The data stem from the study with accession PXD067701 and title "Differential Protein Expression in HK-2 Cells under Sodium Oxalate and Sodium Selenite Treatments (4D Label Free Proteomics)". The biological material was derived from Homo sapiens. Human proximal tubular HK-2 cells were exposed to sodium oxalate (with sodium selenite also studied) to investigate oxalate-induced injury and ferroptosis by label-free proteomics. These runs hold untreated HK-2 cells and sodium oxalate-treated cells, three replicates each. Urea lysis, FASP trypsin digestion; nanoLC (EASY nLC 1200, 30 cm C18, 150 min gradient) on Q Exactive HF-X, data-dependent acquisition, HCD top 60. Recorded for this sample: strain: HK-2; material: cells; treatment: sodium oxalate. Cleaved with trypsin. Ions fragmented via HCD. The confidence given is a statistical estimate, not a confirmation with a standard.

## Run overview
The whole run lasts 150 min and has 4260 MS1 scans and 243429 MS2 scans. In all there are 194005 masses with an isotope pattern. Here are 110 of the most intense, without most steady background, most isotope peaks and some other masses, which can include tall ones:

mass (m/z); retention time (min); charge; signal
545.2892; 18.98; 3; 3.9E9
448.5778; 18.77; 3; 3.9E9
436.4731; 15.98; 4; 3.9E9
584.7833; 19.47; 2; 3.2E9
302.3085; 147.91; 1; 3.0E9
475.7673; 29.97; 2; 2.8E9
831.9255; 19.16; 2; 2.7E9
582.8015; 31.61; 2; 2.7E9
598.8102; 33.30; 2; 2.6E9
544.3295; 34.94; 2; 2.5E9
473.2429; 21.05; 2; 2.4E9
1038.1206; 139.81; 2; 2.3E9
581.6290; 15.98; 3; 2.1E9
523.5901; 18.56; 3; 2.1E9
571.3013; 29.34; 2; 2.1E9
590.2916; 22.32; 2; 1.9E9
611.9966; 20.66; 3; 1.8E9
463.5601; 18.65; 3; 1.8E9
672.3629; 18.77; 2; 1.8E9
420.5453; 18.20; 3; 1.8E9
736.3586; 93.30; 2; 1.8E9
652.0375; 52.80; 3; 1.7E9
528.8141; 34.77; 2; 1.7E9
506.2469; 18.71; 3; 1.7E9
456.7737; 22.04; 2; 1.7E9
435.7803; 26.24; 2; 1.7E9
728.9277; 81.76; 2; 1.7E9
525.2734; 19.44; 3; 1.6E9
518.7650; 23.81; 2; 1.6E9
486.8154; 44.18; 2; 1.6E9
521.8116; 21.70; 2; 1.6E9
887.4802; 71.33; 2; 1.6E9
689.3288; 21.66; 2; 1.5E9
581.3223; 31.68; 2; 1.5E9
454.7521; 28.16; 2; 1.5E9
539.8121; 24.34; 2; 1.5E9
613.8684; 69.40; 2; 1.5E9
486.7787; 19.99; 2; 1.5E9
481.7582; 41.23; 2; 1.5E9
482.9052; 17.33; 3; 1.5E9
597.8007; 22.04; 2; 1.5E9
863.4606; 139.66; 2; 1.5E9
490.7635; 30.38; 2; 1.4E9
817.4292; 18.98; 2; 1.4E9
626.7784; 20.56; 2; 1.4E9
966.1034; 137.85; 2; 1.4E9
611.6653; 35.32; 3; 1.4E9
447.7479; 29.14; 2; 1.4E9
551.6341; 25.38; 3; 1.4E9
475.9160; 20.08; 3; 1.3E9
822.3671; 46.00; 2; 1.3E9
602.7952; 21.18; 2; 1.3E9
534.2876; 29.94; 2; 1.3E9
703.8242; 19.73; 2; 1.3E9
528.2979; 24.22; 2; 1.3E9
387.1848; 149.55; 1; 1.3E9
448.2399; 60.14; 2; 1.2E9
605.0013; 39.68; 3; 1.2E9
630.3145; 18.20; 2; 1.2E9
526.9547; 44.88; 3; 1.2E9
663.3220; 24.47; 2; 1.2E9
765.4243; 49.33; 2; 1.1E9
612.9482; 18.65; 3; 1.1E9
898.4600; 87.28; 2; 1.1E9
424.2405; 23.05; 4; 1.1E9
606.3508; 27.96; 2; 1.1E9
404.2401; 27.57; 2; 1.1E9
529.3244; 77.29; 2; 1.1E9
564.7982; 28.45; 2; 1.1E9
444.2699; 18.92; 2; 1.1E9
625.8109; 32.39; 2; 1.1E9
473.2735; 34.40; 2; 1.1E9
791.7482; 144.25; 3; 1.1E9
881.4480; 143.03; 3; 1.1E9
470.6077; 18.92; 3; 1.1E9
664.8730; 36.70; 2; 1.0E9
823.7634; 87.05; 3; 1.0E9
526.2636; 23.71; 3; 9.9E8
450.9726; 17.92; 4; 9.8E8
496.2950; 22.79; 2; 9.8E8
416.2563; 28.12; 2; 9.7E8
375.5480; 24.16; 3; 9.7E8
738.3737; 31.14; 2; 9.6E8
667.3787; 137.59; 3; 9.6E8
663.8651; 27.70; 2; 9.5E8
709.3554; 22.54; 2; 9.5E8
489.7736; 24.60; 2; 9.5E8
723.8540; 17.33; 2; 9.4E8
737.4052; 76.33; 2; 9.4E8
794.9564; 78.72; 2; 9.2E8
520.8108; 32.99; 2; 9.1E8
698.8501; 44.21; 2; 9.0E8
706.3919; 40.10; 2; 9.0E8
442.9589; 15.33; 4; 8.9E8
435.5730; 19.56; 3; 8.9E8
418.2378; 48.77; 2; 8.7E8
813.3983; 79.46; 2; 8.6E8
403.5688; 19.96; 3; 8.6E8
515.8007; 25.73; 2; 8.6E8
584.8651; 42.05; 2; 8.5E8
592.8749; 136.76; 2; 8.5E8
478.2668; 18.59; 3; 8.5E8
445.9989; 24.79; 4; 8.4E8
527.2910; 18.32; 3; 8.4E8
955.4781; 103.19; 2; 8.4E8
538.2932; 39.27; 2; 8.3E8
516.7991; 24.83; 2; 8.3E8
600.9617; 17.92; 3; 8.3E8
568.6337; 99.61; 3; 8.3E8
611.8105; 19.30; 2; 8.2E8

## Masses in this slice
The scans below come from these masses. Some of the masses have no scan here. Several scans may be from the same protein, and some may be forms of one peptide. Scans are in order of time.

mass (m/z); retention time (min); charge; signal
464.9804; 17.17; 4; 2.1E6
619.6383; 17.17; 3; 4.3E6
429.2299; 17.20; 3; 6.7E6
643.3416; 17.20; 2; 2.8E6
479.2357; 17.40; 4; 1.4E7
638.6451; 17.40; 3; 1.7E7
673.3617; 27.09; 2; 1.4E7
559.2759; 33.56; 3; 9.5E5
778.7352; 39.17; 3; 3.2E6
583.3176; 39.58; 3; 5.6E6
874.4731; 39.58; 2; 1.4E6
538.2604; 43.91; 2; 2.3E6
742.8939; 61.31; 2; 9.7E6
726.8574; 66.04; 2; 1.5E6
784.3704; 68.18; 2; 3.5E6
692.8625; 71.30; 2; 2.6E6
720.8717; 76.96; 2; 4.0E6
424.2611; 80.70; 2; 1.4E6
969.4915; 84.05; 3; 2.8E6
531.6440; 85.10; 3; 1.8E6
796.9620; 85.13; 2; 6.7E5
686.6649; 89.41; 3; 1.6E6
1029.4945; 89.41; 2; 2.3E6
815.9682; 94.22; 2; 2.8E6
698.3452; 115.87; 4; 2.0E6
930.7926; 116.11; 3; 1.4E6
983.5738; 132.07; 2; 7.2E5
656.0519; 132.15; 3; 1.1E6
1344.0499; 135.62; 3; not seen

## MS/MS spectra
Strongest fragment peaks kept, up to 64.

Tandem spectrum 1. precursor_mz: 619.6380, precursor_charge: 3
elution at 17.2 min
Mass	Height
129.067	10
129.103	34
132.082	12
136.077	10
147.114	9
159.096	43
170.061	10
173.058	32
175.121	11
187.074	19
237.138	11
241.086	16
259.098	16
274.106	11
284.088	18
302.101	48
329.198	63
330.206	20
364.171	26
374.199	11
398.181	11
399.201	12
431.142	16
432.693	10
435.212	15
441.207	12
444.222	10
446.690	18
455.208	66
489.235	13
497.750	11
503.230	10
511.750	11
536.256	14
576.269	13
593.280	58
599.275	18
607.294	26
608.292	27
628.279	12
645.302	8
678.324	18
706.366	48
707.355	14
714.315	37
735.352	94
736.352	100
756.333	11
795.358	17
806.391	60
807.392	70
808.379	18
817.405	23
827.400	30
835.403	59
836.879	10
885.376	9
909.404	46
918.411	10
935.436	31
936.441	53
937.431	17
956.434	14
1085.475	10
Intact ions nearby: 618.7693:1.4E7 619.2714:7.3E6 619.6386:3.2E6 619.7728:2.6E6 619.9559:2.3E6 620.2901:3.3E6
Peptide call: VHHYSGNNIELGTAC[Carbamidomethyl]GK - near certain
Source protein: Large ribosomal subunit protein eL30 (RPL30, P62888)
Fragment ions: 147.114 y1; 364.171 y3; 435.212 y4; 536.256 y5; 593.280 y6; 706.366 y7; 835.403 y8; 237.138 b2; 374.199 b3; 795.358 b7; 398.181 b7^2; 909.404 b8; 455.208 b8^2; 511.750 b9^2; 576.269 b10^2; 827.400 b15^2; 129.103 y1-18; 817.405 y8-18; 608.292 y12-18^2; 446.690 b8-17^2; 503.230 b9-17^2; 399.201 internal GNNI; 136.077 Y immonium

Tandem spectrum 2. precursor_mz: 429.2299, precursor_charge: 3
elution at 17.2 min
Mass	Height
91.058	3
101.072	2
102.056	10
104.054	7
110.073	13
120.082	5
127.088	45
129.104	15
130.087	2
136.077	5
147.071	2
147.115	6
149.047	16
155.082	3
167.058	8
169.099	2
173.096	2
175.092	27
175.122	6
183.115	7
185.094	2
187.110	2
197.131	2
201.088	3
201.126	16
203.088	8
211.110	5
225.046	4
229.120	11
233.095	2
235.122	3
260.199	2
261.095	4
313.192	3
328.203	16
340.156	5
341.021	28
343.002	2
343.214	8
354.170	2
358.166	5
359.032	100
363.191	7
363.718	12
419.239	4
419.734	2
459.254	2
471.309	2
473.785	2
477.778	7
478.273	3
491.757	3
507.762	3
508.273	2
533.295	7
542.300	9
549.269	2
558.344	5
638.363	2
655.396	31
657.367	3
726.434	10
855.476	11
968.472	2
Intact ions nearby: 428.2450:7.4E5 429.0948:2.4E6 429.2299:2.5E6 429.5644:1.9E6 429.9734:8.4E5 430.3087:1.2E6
Peptide call: AMEVEAPSKPAR - near certain
Source protein: Uncharacterized protein C11orf98 (C11orf98, E9PRG8)
Fragment ions: 175.122 y1; 343.214 y3; 471.309 y4; 558.344 y5; 655.396 y6; 328.203 y6^2; 726.434 y7; 363.718 y7^2; 855.476 y8; 477.778 y9^2; 542.300 y10^2; 203.088 b2; 638.363 y6-17; 419.239 y8-18^2; 419.734 y8-17^2; 533.295 y10-18^2; 175.092 a2; 313.192 internal PSK; 340.156 internal EVE-18; 358.166 internal EVE; 102.056 E immonium; 104.054 M immonium

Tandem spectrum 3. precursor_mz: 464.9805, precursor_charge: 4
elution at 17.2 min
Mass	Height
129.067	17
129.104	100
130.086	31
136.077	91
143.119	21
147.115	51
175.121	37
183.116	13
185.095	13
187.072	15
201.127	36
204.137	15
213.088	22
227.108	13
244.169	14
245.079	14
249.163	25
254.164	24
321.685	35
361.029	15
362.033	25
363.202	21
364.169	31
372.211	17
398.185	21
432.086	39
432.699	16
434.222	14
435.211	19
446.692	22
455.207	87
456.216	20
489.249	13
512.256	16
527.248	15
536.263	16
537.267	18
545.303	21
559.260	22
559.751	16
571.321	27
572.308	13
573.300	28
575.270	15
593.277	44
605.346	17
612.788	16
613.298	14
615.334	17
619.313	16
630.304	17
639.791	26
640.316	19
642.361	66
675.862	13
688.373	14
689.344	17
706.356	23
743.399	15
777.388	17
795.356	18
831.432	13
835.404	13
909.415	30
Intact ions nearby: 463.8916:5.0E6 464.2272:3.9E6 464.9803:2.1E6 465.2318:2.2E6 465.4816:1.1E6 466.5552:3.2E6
The same neutral mass as scan 1, in a different charge state and at about the same time. Shared peaks include that scan's b8^2, y1, y3, y4, y5, y6, y7 and y8.
Peptide call: VHHYSGNNIELGTAC[Carbamidomethyl]GK - near certain
Source protein: Large ribosomal subunit protein eL30 (RPL30, P62888)
Fragment ions: 147.115 y1; 204.137 y2; 364.169 y3; 435.211 y4; 536.263 y5; 593.277 y6; 706.356 y7; 835.404 y8; 537.267 b4; 795.356 b7; 398.185 b7^2; 909.415 b8; 455.207 b8^2; 129.104 y1-18; 130.086 y1-17; 575.270 y6-18; 689.344 y7-17; 446.692 b8-17^2; 136.077 Y immonium

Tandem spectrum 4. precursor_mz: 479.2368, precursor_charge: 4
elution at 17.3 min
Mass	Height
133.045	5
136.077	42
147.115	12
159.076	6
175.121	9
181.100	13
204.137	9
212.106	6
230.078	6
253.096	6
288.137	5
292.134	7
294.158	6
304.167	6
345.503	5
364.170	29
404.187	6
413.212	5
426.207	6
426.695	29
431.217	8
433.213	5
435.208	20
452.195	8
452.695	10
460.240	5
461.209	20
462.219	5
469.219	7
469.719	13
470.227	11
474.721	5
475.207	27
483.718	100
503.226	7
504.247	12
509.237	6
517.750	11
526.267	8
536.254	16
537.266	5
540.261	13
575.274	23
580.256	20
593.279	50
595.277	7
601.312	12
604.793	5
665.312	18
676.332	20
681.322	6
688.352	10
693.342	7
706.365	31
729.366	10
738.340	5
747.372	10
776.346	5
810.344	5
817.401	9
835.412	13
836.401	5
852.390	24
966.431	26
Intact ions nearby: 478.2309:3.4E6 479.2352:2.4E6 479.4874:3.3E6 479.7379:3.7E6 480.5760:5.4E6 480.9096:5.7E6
Relative to scan 3, the neutral mass is about 57.03 Da heavier. The peaks in common include scan 3's y1, y2, y3, y4, y5, y6, y7 and y8. Shifted by that mass, divided by the ion's charge: that scan's b7 to 852.390 (b8 here), b7^2 to 426.695 (b8^2 here), b8 to 966.431 (b9 here), b8^2 to 483.718 (b9^2 here).
Peptide call: GVHHYSGNNIELGTAC[Carbamidomethyl]GK - near certain
Source protein: Large ribosomal subunit protein eL30 (RPL30, P62888)
Fragment ions: 147.115 y1; 204.137 y2; 364.170 y3; 435.208 y4; 536.254 y5; 593.279 y6; 706.365 y7; 835.412 y8; 294.158 b3; 431.217 b4; 681.322 b6; 738.340 b7; 852.390 b8; 426.695 b8^2; 966.431 b9; 483.718 b9^2; 540.261 b10^2; 575.274 y6-18; 288.137 y6-18^2; 688.352 y7-18; 817.401 y8-18; 413.212 b4-18; 475.207 b9-17^2; 537.266 internal VHHY; 133.045 C(cam) immonium; 136.077 Y immonium

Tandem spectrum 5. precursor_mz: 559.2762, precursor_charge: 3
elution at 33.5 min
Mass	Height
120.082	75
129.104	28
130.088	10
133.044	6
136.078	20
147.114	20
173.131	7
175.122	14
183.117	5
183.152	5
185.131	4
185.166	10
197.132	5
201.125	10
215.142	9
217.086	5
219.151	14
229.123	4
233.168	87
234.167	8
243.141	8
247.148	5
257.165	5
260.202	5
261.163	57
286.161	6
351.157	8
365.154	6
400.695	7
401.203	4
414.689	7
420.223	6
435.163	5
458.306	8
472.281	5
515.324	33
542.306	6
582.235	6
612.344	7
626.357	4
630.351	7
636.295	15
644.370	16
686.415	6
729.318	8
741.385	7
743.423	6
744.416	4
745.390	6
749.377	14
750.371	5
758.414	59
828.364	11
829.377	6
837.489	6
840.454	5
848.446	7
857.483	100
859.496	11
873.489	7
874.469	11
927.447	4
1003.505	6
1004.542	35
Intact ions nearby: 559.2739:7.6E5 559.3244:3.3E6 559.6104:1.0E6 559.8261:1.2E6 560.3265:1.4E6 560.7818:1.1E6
Peptide call: C[Carbamidomethyl]HHFFVVLSEADSK - near certain
Source protein: ATP-dependent clpX-like chaperone, mitochondrial (CLPX, O76031)
Fragment ions: 147.114 y1; 636.295 y6; 749.377 y7; 848.446 y8; 435.163 b3; 582.235 b4; 365.154 b5^2; 828.364 b6; 414.689 b6^2; 927.447 b7; 129.104 y1-18; 130.088 y1-17; 133.044 a1; 120.082 F immonium

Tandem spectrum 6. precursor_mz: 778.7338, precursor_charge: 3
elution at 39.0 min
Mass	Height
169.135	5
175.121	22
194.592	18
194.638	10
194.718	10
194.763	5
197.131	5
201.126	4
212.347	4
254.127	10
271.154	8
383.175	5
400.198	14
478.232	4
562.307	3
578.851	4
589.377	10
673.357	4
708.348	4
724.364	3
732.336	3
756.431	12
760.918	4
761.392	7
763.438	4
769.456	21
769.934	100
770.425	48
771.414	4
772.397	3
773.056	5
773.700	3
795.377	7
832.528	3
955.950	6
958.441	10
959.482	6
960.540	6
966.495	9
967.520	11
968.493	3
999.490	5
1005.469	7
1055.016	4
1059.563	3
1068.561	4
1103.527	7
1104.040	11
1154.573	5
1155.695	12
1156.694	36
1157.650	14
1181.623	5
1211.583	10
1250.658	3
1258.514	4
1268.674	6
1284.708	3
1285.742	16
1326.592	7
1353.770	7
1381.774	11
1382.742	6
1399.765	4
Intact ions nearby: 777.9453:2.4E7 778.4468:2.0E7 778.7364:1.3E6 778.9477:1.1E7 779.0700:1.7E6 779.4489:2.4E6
Peptide call: KPVVTFQAHDGPVYSMVSTDR - near certain
Source protein: THO complex subunit 6 (THOC6, Q86W42)
Fragment ions: 175.121 y1; 478.232 y4; 708.348 y6; 795.377 y7; 958.441 y8; 1154.573 y10; 1211.583 y11; 1326.592 y12; 732.336 y13^2; 955.950 y17^2; 1005.469 y18^2; 1055.016 y19^2; 1103.527 y20^2; 562.307 b10^2; 770.425 b14^2; 761.392 b14-18^2; 773.056 precursor-17^3

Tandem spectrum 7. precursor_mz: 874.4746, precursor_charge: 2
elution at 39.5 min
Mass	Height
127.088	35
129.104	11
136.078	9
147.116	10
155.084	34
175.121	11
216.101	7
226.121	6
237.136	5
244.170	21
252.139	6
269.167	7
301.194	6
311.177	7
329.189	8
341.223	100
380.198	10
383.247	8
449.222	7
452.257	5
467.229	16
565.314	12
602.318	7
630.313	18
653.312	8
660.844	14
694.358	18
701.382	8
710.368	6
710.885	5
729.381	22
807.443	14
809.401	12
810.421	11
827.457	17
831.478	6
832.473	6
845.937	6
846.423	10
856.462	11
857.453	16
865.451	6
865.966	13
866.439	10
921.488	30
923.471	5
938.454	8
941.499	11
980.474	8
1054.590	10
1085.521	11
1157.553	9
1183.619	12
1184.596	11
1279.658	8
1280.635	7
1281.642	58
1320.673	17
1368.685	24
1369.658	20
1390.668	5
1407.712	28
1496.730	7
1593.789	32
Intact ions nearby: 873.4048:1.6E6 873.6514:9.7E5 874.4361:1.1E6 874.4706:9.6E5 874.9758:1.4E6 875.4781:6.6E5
Peptide call: AGSIVHELNPNFQPPK - near certain
Source protein: Asparagine--tRNA ligase, cytoplasmic (NARS1, O43776)
Fragment ions: 147.116 y1; 244.170 y2; 341.223 y3; 827.457 y7; 941.499 y8; 1054.590 y9; 1183.619 y10; 1320.673 y11; 660.844 y11^2; 710.368 y12^2; 216.101 b3; 329.189 b4; 565.314 b6; 694.358 b7; 807.443 b8; 921.488 b9; 1279.658 b12; 1407.712 b13; 129.104 y1-18; 452.257 y4-17; 810.421 y7-17; 701.382 y12-18^2; 311.177 b4-18; 1390.668 b13-17; 865.451 precursor-18^2; 865.966 precursor-17^2; 380.198 internal HEL

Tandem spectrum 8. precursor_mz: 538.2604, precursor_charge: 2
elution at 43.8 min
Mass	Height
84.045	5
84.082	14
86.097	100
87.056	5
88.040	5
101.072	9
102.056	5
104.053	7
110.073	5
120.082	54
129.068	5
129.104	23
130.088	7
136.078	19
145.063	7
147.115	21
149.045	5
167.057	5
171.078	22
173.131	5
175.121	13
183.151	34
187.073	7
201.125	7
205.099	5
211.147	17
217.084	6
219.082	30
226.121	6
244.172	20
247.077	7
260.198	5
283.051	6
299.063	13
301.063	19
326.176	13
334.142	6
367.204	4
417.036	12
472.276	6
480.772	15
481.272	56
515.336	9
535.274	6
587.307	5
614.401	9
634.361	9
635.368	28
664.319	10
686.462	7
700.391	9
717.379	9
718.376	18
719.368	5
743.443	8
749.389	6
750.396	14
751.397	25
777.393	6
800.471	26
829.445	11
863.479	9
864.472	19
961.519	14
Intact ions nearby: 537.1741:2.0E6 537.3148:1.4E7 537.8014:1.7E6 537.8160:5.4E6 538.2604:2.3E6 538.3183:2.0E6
Peptide call: DMELDDLPK - very likely
Source protein: Mitogen-activated protein kinase 1 (MAPK1, P28482)
Fragment ions: 147.115 y1; 472.276 y4; 587.307 y5; 700.391 y6; 829.445 y7; 247.077 b2; 129.104 y1-18; 130.088 y1-17; 88.040 a1; 219.082 a2; 326.176 internal DLP; 84.045 E-18 immonium; 84.082 K-17 immonium; 86.097 L/I immonium; 102.056 E immonium; 104.053 M immonium

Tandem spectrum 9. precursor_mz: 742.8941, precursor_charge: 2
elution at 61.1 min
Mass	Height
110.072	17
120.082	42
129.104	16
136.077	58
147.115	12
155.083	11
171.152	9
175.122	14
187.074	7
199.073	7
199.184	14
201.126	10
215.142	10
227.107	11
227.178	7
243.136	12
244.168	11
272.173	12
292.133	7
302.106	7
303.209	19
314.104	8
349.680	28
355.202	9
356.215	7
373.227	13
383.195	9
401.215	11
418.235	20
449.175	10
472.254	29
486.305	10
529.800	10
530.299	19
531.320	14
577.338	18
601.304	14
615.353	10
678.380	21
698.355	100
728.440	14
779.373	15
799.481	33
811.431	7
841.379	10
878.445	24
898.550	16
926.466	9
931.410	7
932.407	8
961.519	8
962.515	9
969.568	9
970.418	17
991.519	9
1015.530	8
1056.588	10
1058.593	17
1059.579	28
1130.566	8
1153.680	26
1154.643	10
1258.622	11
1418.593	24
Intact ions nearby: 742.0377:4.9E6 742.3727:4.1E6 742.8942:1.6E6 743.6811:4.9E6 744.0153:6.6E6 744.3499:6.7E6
Peptide call: DSEPSAVALELPTR - near certain
Source protein: Protein SON (SON, P18583)
Fragment ions: 175.122 y1; 373.227 y3; 486.305 y4; 615.353 y5; 728.440 y6; 799.481 y7; 898.550 y8; 969.568 y9; 1153.680 y11; 577.338 y11^2; 314.104 b3-18

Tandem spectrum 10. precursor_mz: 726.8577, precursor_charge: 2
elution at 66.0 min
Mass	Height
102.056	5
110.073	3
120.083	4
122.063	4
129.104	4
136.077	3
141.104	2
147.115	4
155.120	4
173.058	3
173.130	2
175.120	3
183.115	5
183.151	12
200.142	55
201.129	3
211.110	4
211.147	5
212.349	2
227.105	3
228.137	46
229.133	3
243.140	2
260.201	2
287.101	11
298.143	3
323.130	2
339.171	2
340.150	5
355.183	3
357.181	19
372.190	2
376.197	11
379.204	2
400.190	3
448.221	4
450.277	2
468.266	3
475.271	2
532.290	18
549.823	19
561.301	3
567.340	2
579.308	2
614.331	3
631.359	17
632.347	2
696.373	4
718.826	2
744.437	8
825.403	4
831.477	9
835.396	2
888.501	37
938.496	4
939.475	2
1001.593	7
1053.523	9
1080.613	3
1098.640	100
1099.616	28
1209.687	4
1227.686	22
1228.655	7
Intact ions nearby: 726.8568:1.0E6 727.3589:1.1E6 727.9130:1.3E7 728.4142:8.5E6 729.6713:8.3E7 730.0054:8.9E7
Peptide call: DGNIDLESDSFLK - very likely
Source protein: Protein SON (SON, P18583)
Fragment ions: 147.115 y1; 260.201 y2; 696.373 y6; 825.403 y7; 938.496 y8; 1053.523 y9; 173.058 b2; 287.101 b3; 400.190 b4; 129.104 y1-18; 372.190 a4; 102.056 E immonium; 120.083 F immonium

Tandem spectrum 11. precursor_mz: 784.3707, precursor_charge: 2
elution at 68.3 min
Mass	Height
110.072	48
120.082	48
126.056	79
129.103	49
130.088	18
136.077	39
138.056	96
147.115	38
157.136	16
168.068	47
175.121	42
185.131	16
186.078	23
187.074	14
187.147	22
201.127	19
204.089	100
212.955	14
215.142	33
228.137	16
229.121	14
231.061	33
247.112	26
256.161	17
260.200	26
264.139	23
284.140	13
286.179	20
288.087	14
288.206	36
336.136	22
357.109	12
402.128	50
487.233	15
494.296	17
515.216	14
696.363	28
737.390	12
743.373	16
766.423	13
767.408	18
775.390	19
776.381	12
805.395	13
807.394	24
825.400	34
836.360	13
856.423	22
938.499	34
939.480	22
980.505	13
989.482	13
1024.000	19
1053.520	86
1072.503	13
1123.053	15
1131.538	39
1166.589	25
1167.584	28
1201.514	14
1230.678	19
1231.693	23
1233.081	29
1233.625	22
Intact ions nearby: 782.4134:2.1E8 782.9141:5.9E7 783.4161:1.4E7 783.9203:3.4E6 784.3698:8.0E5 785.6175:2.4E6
Relative to scan 10, this peptide measures about 115.03 Da heavier. Shared peaks include that scan's y1, y2, y6, y7, y8 and y9. Shifted by that mass: scan 10's b2 to 288.087 (b3 here), b3 to 402.128 (b4 here), b4 to 515.216 (b5 here).
Peptide call: DDGNIDLESDSFLK - near certain
Source protein: Protein SON (SON, P18583)
Fragment ions: 147.115 y1; 260.200 y2; 494.296 y4; 696.363 y6; 825.400 y7; 938.499 y8; 1053.520 y9; 1166.589 y10; 231.061 b2; 288.087 b3; 402.128 b4; 515.216 b5; 129.103 y1-18; 130.088 y1-17; 807.394 y7-18; 120.082 F immonium; 1167.584 y10 isotope

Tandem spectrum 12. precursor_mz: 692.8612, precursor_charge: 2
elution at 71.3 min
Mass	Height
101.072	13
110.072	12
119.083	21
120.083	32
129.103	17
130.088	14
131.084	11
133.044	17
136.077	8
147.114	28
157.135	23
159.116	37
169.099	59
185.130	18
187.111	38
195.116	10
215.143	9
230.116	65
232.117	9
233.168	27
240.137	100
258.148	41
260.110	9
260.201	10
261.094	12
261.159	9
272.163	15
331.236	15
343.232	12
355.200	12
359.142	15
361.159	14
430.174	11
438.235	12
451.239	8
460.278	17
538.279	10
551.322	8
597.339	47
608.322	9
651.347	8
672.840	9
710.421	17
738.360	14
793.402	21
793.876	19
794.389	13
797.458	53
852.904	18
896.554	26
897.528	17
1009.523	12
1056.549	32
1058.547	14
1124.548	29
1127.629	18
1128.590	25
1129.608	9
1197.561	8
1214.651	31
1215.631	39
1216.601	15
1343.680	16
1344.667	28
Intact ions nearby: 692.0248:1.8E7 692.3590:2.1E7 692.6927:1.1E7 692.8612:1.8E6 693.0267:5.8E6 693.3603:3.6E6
Peptide call: IFDSEEILAGYK - likely
Source protein: Asparagine--tRNA ligase, cytoplasmic (NARS1, O43776), if the peptide is right
Fragment ions: 147.114 y1; 438.235 y4; 551.322 y5; 1009.523 y9; 1124.548 y10; 261.159 b2; 129.103 y1-18; 130.088 y1-17; 233.168 a2; 120.083 F immonium; 136.077 Y immonium
Likely also present: VSALTQMESAC[Carbamidomethyl]VSIHEALK (3+), giving 331.236 y3; 460.278 y4; 597.339 y5; 710.421 y6; 797.458 y7; 1056.549 y9

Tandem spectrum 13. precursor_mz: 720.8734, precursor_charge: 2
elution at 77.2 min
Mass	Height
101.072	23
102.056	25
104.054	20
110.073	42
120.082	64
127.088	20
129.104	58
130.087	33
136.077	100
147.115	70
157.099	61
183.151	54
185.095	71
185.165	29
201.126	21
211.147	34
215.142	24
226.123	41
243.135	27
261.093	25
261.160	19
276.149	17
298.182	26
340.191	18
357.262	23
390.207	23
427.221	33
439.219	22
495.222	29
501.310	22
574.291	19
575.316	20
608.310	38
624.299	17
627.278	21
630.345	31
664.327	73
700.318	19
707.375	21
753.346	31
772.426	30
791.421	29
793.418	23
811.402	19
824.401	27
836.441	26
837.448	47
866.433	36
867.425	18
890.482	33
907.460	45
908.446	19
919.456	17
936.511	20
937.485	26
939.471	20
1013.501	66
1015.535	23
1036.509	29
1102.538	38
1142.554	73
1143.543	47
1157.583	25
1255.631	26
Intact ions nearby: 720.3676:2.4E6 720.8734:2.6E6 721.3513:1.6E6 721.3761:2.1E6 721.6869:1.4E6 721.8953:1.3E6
Peptide call: IPQYQALFSMDK - near certain
Source protein: ATP-dependent clpX-like chaperone, mitochondrial (CLPX, O76031)
Fragment ions: 147.115 y1; 939.471 y8; 1102.538 y9; 664.327 y11^2; 211.147 b2; 129.104 y1-18; 130.087 y1-17; 183.151 a2; 101.072 Q immonium; 104.054 M immonium; 120.082 F immonium; 136.077 Y immonium

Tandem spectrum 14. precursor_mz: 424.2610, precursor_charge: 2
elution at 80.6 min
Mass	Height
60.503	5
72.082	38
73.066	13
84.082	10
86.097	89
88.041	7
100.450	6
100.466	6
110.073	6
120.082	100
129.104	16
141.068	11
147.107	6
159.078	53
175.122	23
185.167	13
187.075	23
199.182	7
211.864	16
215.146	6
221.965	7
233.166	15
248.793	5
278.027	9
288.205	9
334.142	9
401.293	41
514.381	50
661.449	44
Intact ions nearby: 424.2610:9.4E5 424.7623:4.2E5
Peptide call: DAFLLLR - near certain
Source protein: Syntaxin-16 (STX16, O14662)
Fragment ions: 175.122 y1; 288.205 y2; 401.293 y3; 514.381 y4; 661.449 y5; 187.075 b2; 334.142 b3; 88.041 a1; 159.078 a2; 86.097 L/I immonium; 120.082 F immonium

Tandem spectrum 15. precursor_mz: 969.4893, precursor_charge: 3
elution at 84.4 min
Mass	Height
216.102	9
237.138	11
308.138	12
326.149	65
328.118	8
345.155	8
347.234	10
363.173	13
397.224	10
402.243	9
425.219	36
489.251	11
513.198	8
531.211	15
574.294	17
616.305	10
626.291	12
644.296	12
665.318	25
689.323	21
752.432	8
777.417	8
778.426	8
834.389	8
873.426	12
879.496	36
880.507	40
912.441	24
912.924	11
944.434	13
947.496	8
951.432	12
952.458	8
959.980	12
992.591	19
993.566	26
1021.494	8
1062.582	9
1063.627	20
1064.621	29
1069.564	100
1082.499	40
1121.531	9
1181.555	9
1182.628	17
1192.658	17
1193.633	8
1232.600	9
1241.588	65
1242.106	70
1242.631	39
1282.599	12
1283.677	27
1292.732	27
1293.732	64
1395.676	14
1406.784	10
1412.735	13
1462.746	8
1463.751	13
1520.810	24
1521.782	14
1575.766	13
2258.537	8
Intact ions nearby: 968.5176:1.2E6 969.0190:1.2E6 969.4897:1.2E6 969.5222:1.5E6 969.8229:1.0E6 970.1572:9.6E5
Peptide call: STHVPVGEDQVQHMELVQDLAQGFNK - toss-up
Source protein: Tryptophan--tRNA ligase, mitochondrial (WARS2, Q9UGM6), if the peptide is right
Fragment ions: 777.417 y7; 1241.588 y22^2; 326.149 b3; 425.219 b4; 1232.600 y22-18^2; 308.138 b3-18; 778.426 y7 isotope

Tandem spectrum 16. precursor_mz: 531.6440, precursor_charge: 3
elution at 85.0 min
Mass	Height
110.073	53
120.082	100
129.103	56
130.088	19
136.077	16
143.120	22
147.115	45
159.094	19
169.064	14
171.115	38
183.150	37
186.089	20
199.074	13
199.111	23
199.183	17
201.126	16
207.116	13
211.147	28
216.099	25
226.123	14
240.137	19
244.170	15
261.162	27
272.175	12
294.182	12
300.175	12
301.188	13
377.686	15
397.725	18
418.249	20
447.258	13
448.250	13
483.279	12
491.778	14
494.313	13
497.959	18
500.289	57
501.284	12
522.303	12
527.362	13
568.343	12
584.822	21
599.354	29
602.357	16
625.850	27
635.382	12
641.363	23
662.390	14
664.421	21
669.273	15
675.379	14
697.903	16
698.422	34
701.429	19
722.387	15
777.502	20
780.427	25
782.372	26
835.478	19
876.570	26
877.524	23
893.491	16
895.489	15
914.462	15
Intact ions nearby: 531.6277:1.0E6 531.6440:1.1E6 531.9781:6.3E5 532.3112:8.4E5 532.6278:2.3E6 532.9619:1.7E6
Peptide call: TPIIWFHVVPAANK - near certain
Source protein: Partitioning defective 3 homolog (PARD3, Q8TEW0)
Fragment ions: 147.115 y1; 261.162 y2; 500.289 y5; 599.354 y6; 300.175 y6^2; 698.422 y7; 835.478 y8; 418.249 y8^2; 491.778 y9^2; 584.822 y10^2; 641.363 y11^2; 697.903 y12^2; 497.959 y13^3; 199.111 b2; 895.489 b7; 448.250 b7^2; 129.103 y1-18; 130.088 y1-17; 294.182 b3-18; 171.115 a2; 183.150 internal PI-28; 186.089 internal AN; 211.147 internal PI; 240.137 internal PAA; 110.073 H immonium; 120.082 F immonium; 159.094 W immonium
Likely also present: NEVDMQVLHLLGPK (3+), giving 244.170 y2; 301.188 y3; 527.362 y5; 664.421 y6; 777.502 y7; 876.570 y8

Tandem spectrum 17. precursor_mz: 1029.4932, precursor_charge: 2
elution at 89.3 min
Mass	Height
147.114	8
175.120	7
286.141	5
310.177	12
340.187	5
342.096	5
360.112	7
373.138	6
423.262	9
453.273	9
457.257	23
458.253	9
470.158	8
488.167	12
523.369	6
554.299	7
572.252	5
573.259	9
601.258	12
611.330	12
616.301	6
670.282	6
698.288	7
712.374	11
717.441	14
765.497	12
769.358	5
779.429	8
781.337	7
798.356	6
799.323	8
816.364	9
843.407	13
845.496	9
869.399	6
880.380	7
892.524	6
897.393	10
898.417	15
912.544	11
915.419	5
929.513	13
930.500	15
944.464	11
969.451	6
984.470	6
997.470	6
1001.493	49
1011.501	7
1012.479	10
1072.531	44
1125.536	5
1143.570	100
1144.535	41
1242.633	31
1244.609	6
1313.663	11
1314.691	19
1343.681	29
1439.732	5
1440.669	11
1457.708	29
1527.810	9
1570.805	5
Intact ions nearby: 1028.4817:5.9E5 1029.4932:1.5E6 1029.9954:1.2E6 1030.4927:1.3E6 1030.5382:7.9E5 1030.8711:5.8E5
Peptide call: GAEDDLNTVAAGTMTGMLYK - near certain
Source protein: Mitochondrial import inner membrane translocase subunit Tim23B (TIMM23B, Q5SRD1) (or a close relative)
Fragment ions: 147.114 y1; 310.177 y2; 423.262 y3; 554.299 y4; 611.330 y5; 712.374 y6; 843.407 y7; 944.464 y8; 1001.493 y9; 1072.531 y10; 1143.570 y11; 1242.633 y12; 1343.681 y13; 1457.708 y14; 1570.805 y15; 373.138 b4; 488.167 b5; 601.258 b6; 915.419 b9; 984.470 y9-17; 1125.536 y11-18; 1439.732 y14-18; 1440.669 y14-17; 470.158 b5-18; 799.323 b8-17; 897.393 b9-18; 573.259 a6

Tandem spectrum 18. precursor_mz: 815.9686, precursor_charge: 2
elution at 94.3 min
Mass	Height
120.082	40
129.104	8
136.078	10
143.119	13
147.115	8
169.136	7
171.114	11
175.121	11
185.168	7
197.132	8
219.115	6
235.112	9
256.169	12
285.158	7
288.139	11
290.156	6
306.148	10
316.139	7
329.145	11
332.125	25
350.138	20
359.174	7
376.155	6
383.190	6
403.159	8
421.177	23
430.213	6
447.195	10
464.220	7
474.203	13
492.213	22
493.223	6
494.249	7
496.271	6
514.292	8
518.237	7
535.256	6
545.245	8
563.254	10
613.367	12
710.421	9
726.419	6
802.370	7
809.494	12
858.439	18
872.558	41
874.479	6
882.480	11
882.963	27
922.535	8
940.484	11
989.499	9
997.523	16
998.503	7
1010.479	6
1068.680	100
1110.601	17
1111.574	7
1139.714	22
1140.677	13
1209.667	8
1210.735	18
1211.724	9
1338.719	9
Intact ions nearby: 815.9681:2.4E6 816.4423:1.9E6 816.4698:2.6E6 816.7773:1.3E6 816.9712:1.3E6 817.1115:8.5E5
Peptide call: DSFAAAPVPTTTLVLK - very likely
Source protein: Protein SON (SON, P18583)
Fragment ions: 147.115 y1; 872.558 y8; 1068.680 y10; 1139.714 y11; 1210.735 y12; 350.138 b3; 421.177 b4; 492.213 b5; 563.254 b6; 129.104 y1-18; 332.125 b3-18; 403.159 b4-18; 474.203 b5-18; 545.245 b6-18; 464.220 a5; 535.256 a6; 169.136 internal PV-28; 197.132 internal PV; 219.115 internal FA; 235.112 internal SF; 288.139 internal SFA-18; 290.156 internal FAA; 306.148 internal SFA; 514.292 internal PTTTL; 613.367 internal PTTTLV; 120.082 F immonium

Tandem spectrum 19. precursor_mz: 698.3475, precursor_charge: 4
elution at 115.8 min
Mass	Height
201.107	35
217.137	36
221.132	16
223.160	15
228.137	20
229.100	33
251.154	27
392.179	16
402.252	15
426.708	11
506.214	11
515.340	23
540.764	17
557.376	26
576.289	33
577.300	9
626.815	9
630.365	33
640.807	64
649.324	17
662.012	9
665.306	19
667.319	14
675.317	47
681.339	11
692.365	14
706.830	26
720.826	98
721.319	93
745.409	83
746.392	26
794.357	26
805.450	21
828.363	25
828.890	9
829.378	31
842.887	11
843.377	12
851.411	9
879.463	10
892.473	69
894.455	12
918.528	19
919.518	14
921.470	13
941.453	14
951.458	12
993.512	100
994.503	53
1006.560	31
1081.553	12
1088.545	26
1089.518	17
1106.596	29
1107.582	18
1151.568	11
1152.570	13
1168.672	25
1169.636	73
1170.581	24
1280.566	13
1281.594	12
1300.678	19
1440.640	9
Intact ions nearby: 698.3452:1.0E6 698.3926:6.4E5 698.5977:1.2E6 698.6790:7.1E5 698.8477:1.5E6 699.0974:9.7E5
Peptide call: HLAEYTHVEAEC[Carbamidomethyl]PFLTFDDLLNR - near certain
Source protein: Asparagine--tRNA ligase, cytoplasmic (NARS1, O43776)
Fragment ions: 402.252 y3; 515.340 y4; 630.365 y5; 892.473 y7; 993.512 y8; 1106.596 y9; 1170.581 y19^2; 251.154 b2; 426.708 b7^2; 540.764 b9^2; 1151.568 b10; 576.289 b10^2; 640.807 b11^2; 1440.640 b12; 720.826 b12^2; 842.887 b14^2; 223.160 a2; 1152.570 b10 isotope

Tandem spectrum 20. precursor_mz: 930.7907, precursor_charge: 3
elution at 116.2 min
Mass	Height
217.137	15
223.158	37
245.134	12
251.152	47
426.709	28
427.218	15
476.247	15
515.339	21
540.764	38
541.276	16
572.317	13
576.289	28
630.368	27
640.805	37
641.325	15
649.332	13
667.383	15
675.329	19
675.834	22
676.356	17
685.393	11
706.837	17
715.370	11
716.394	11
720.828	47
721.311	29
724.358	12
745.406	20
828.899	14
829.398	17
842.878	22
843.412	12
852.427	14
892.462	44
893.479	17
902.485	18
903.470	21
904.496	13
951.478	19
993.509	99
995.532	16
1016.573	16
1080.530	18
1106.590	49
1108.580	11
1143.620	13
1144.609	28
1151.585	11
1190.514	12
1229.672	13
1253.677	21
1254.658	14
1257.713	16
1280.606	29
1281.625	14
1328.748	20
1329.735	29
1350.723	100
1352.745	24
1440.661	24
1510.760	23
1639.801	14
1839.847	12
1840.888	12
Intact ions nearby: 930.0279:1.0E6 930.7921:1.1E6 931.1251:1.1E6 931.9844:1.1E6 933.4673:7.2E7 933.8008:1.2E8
The same neutral mass as scan 19, at another charge and at about the same time. Recurring here: that scan's b12, b12^2, b14^2, y4, y5, y7, y8 and y9.
Peptide call: HLAEYTHVEAEC[Carbamidomethyl]PFLTFDDLLNR - near certain
Source protein: Asparagine--tRNA ligase, cytoplasmic (NARS1, O43776)
Fragment ions: 515.339 y4; 630.368 y5; 745.406 y6; 892.462 y7; 993.509 y8; 1106.590 y9; 1253.677 y10; 1350.723 y11; 1510.760 y12; 1639.801 y13; 1839.847 y15; 251.152 b2; 852.427 b7; 426.709 b7^2; 951.478 b8; 476.247 b8^2; 1080.530 b9; 540.764 b9^2; 1151.585 b10; 576.289 b10^2; 1280.606 b11; 640.805 b11^2; 1440.661 b12; 720.828 b12^2; 842.878 b14^2; 223.158 a2

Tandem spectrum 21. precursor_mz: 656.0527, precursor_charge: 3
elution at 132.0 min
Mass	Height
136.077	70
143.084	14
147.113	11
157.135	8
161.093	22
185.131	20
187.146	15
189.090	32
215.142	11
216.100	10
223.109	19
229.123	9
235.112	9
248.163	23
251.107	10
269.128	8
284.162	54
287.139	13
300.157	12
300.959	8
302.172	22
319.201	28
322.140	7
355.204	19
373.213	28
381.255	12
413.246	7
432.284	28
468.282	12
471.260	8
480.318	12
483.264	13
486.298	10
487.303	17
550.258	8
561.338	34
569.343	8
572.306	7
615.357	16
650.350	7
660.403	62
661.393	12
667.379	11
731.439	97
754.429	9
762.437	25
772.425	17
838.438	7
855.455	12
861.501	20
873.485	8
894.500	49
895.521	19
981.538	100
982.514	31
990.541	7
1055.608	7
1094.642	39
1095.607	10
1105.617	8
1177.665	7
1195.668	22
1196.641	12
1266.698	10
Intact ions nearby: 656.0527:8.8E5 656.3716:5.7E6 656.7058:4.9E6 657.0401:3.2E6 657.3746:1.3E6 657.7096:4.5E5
Peptide call: VPLAVPLGQTEVFQALQR - very likely
Source protein: THO complex subunit 6 (THOC6, Q86W42)
Fragment ions: 487.303 y4; 615.357 y5; 762.437 y6; 861.501 y7; 990.541 y8; 381.255 b4; 480.318 b5; 1105.617 b11

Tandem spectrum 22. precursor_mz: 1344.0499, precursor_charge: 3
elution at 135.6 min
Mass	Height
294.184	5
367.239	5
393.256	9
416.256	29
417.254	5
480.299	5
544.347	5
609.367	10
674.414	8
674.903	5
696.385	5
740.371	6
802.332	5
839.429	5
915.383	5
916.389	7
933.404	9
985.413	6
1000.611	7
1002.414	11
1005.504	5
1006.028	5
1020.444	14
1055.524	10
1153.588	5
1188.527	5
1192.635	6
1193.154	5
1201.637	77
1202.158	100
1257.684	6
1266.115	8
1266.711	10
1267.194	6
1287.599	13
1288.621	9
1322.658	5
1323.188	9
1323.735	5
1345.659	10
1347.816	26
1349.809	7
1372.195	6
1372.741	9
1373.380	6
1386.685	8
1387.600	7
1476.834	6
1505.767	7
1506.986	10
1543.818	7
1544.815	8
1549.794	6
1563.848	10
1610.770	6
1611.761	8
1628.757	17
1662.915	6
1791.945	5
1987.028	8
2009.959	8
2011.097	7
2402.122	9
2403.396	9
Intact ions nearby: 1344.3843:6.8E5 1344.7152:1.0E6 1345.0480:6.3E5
Peptide call: AFGPSETNESPAVVLEPPVVSMEVSEPHILETLKPATK - very likely
Source protein: Protein SON (SON, P18583)
Fragment ions: 416.256 y4; 544.347 y5; 1000.611 y9; 1347.816 y12; 674.414 y12^2; 1476.834 y13; 1563.848 y14; 1662.915 y15; 1201.637 y22^2; 933.404 b9; 1020.444 b10; 1188.527 b12; 1287.599 b13; 1386.685 b14; 1628.757 b16; 1192.635 y22-18^2; 1193.154 y22-17^2; 1257.684 y23-17^2; 915.383 b9-18; 916.389 b9-17; 1002.414 b10-18; 1610.770 b16-18; 1611.761 b16-17; 294.184 internal PPV; 367.239 internal PAVV; 609.367 internal PAVVLE

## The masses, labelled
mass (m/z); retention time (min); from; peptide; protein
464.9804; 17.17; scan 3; VHHYSGNNIELGTAC[Carbamidomethyl]GK; RPL30
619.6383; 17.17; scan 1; VHHYSGNNIELGTAC[Carbamidomethyl]GK; RPL30
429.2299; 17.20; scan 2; AMEVEAPSKPAR; C11orf98
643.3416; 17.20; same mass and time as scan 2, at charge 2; AMEVEAPSKPAR; C11orf98
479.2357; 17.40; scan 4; GVHHYSGNNIELGTAC[Carbamidomethyl]GK; RPL30
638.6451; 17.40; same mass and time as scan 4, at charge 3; GVHHYSGNNIELGTAC[Carbamidomethyl]GK; RPL30
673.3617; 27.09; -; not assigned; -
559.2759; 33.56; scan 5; C[Carbamidomethyl]HHFFVVLSEADSK; CLPX
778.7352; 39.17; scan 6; KPVVTFQAHDGPVYSMVSTDR; THOC6
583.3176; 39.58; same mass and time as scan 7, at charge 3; AGSIVHELNPNFQPPK; NARS1
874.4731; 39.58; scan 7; AGSIVHELNPNFQPPK; NARS1
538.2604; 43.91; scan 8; DMELDDLPK; MAPK1
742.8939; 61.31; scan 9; DSEPSAVALELPTR; SON
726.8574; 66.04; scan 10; DGNIDLESDSFLK; SON
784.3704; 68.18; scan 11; DDGNIDLESDSFLK; SON
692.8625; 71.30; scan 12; IFDSEEILAGYK (uncertain); NARS1, if the peptide is right
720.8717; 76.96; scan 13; IPQYQALFSMDK; CLPX
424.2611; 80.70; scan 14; DAFLLLR; STX16
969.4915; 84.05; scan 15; STHVPVGEDQVQHMELVQDLAQGFNK (uncertain); WARS2, if the peptide is right
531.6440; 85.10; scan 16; TPIIWFHVVPAANK; PARD3
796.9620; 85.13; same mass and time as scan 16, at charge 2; TPIIWFHVVPAANK; PARD3
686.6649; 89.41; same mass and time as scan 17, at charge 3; GAEDDLNTVAAGTMTGMLYK; TIMM23B (or a close relative)
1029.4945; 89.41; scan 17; GAEDDLNTVAAGTMTGMLYK; TIMM23B (or a close relative)
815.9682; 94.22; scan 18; DSFAAAPVPTTTLVLK; SON
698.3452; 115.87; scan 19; HLAEYTHVEAEC[Carbamidomethyl]PFLTFDDLLNR; NARS1
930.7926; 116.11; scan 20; HLAEYTHVEAEC[Carbamidomethyl]PFLTFDDLLNR; NARS1
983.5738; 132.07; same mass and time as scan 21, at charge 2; VPLAVPLGQTEVFQALQR; THOC6
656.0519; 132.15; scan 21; VPLAVPLGQTEVFQALQR; THOC6
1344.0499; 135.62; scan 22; AFGPSETNESPAVVLEPPVVSMEVSEPHILETLKPATK; SON

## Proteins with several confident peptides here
- Scans 1, 3 and 4: 2 peptides of Large ribosomal subunit protein eL30 (RPL30, P62888). These scans cover residues 70-87 of its 115 residues.
- Scans 5 and 13: 2 peptides of ATP-dependent clpX-like chaperone, mitochondrial (CLPX, O76031). These scans cover residues 130-143 and 526-537 of its 633 residues.
- Scans 6 and 21: 2 peptides of THO complex subunit 6 (THOC6, Q86W42). These scans cover residues 5-22 and 67-87 of its 341 residues.
- Scans 7, 19 and 20: 2 peptides of Asparagine--tRNA ligase, cytoplasmic (NARS1, O43776). These scans cover residues 331-353 and 370-385 of its 548 residues. Scan 12 may belong here too.
- Scans 9, 10, 11, 18 and 22: 5 peptides of Protein SON (SON, P18583). These scans cover residues 144-157, 159-210 and 243-258 of its 2426 residues.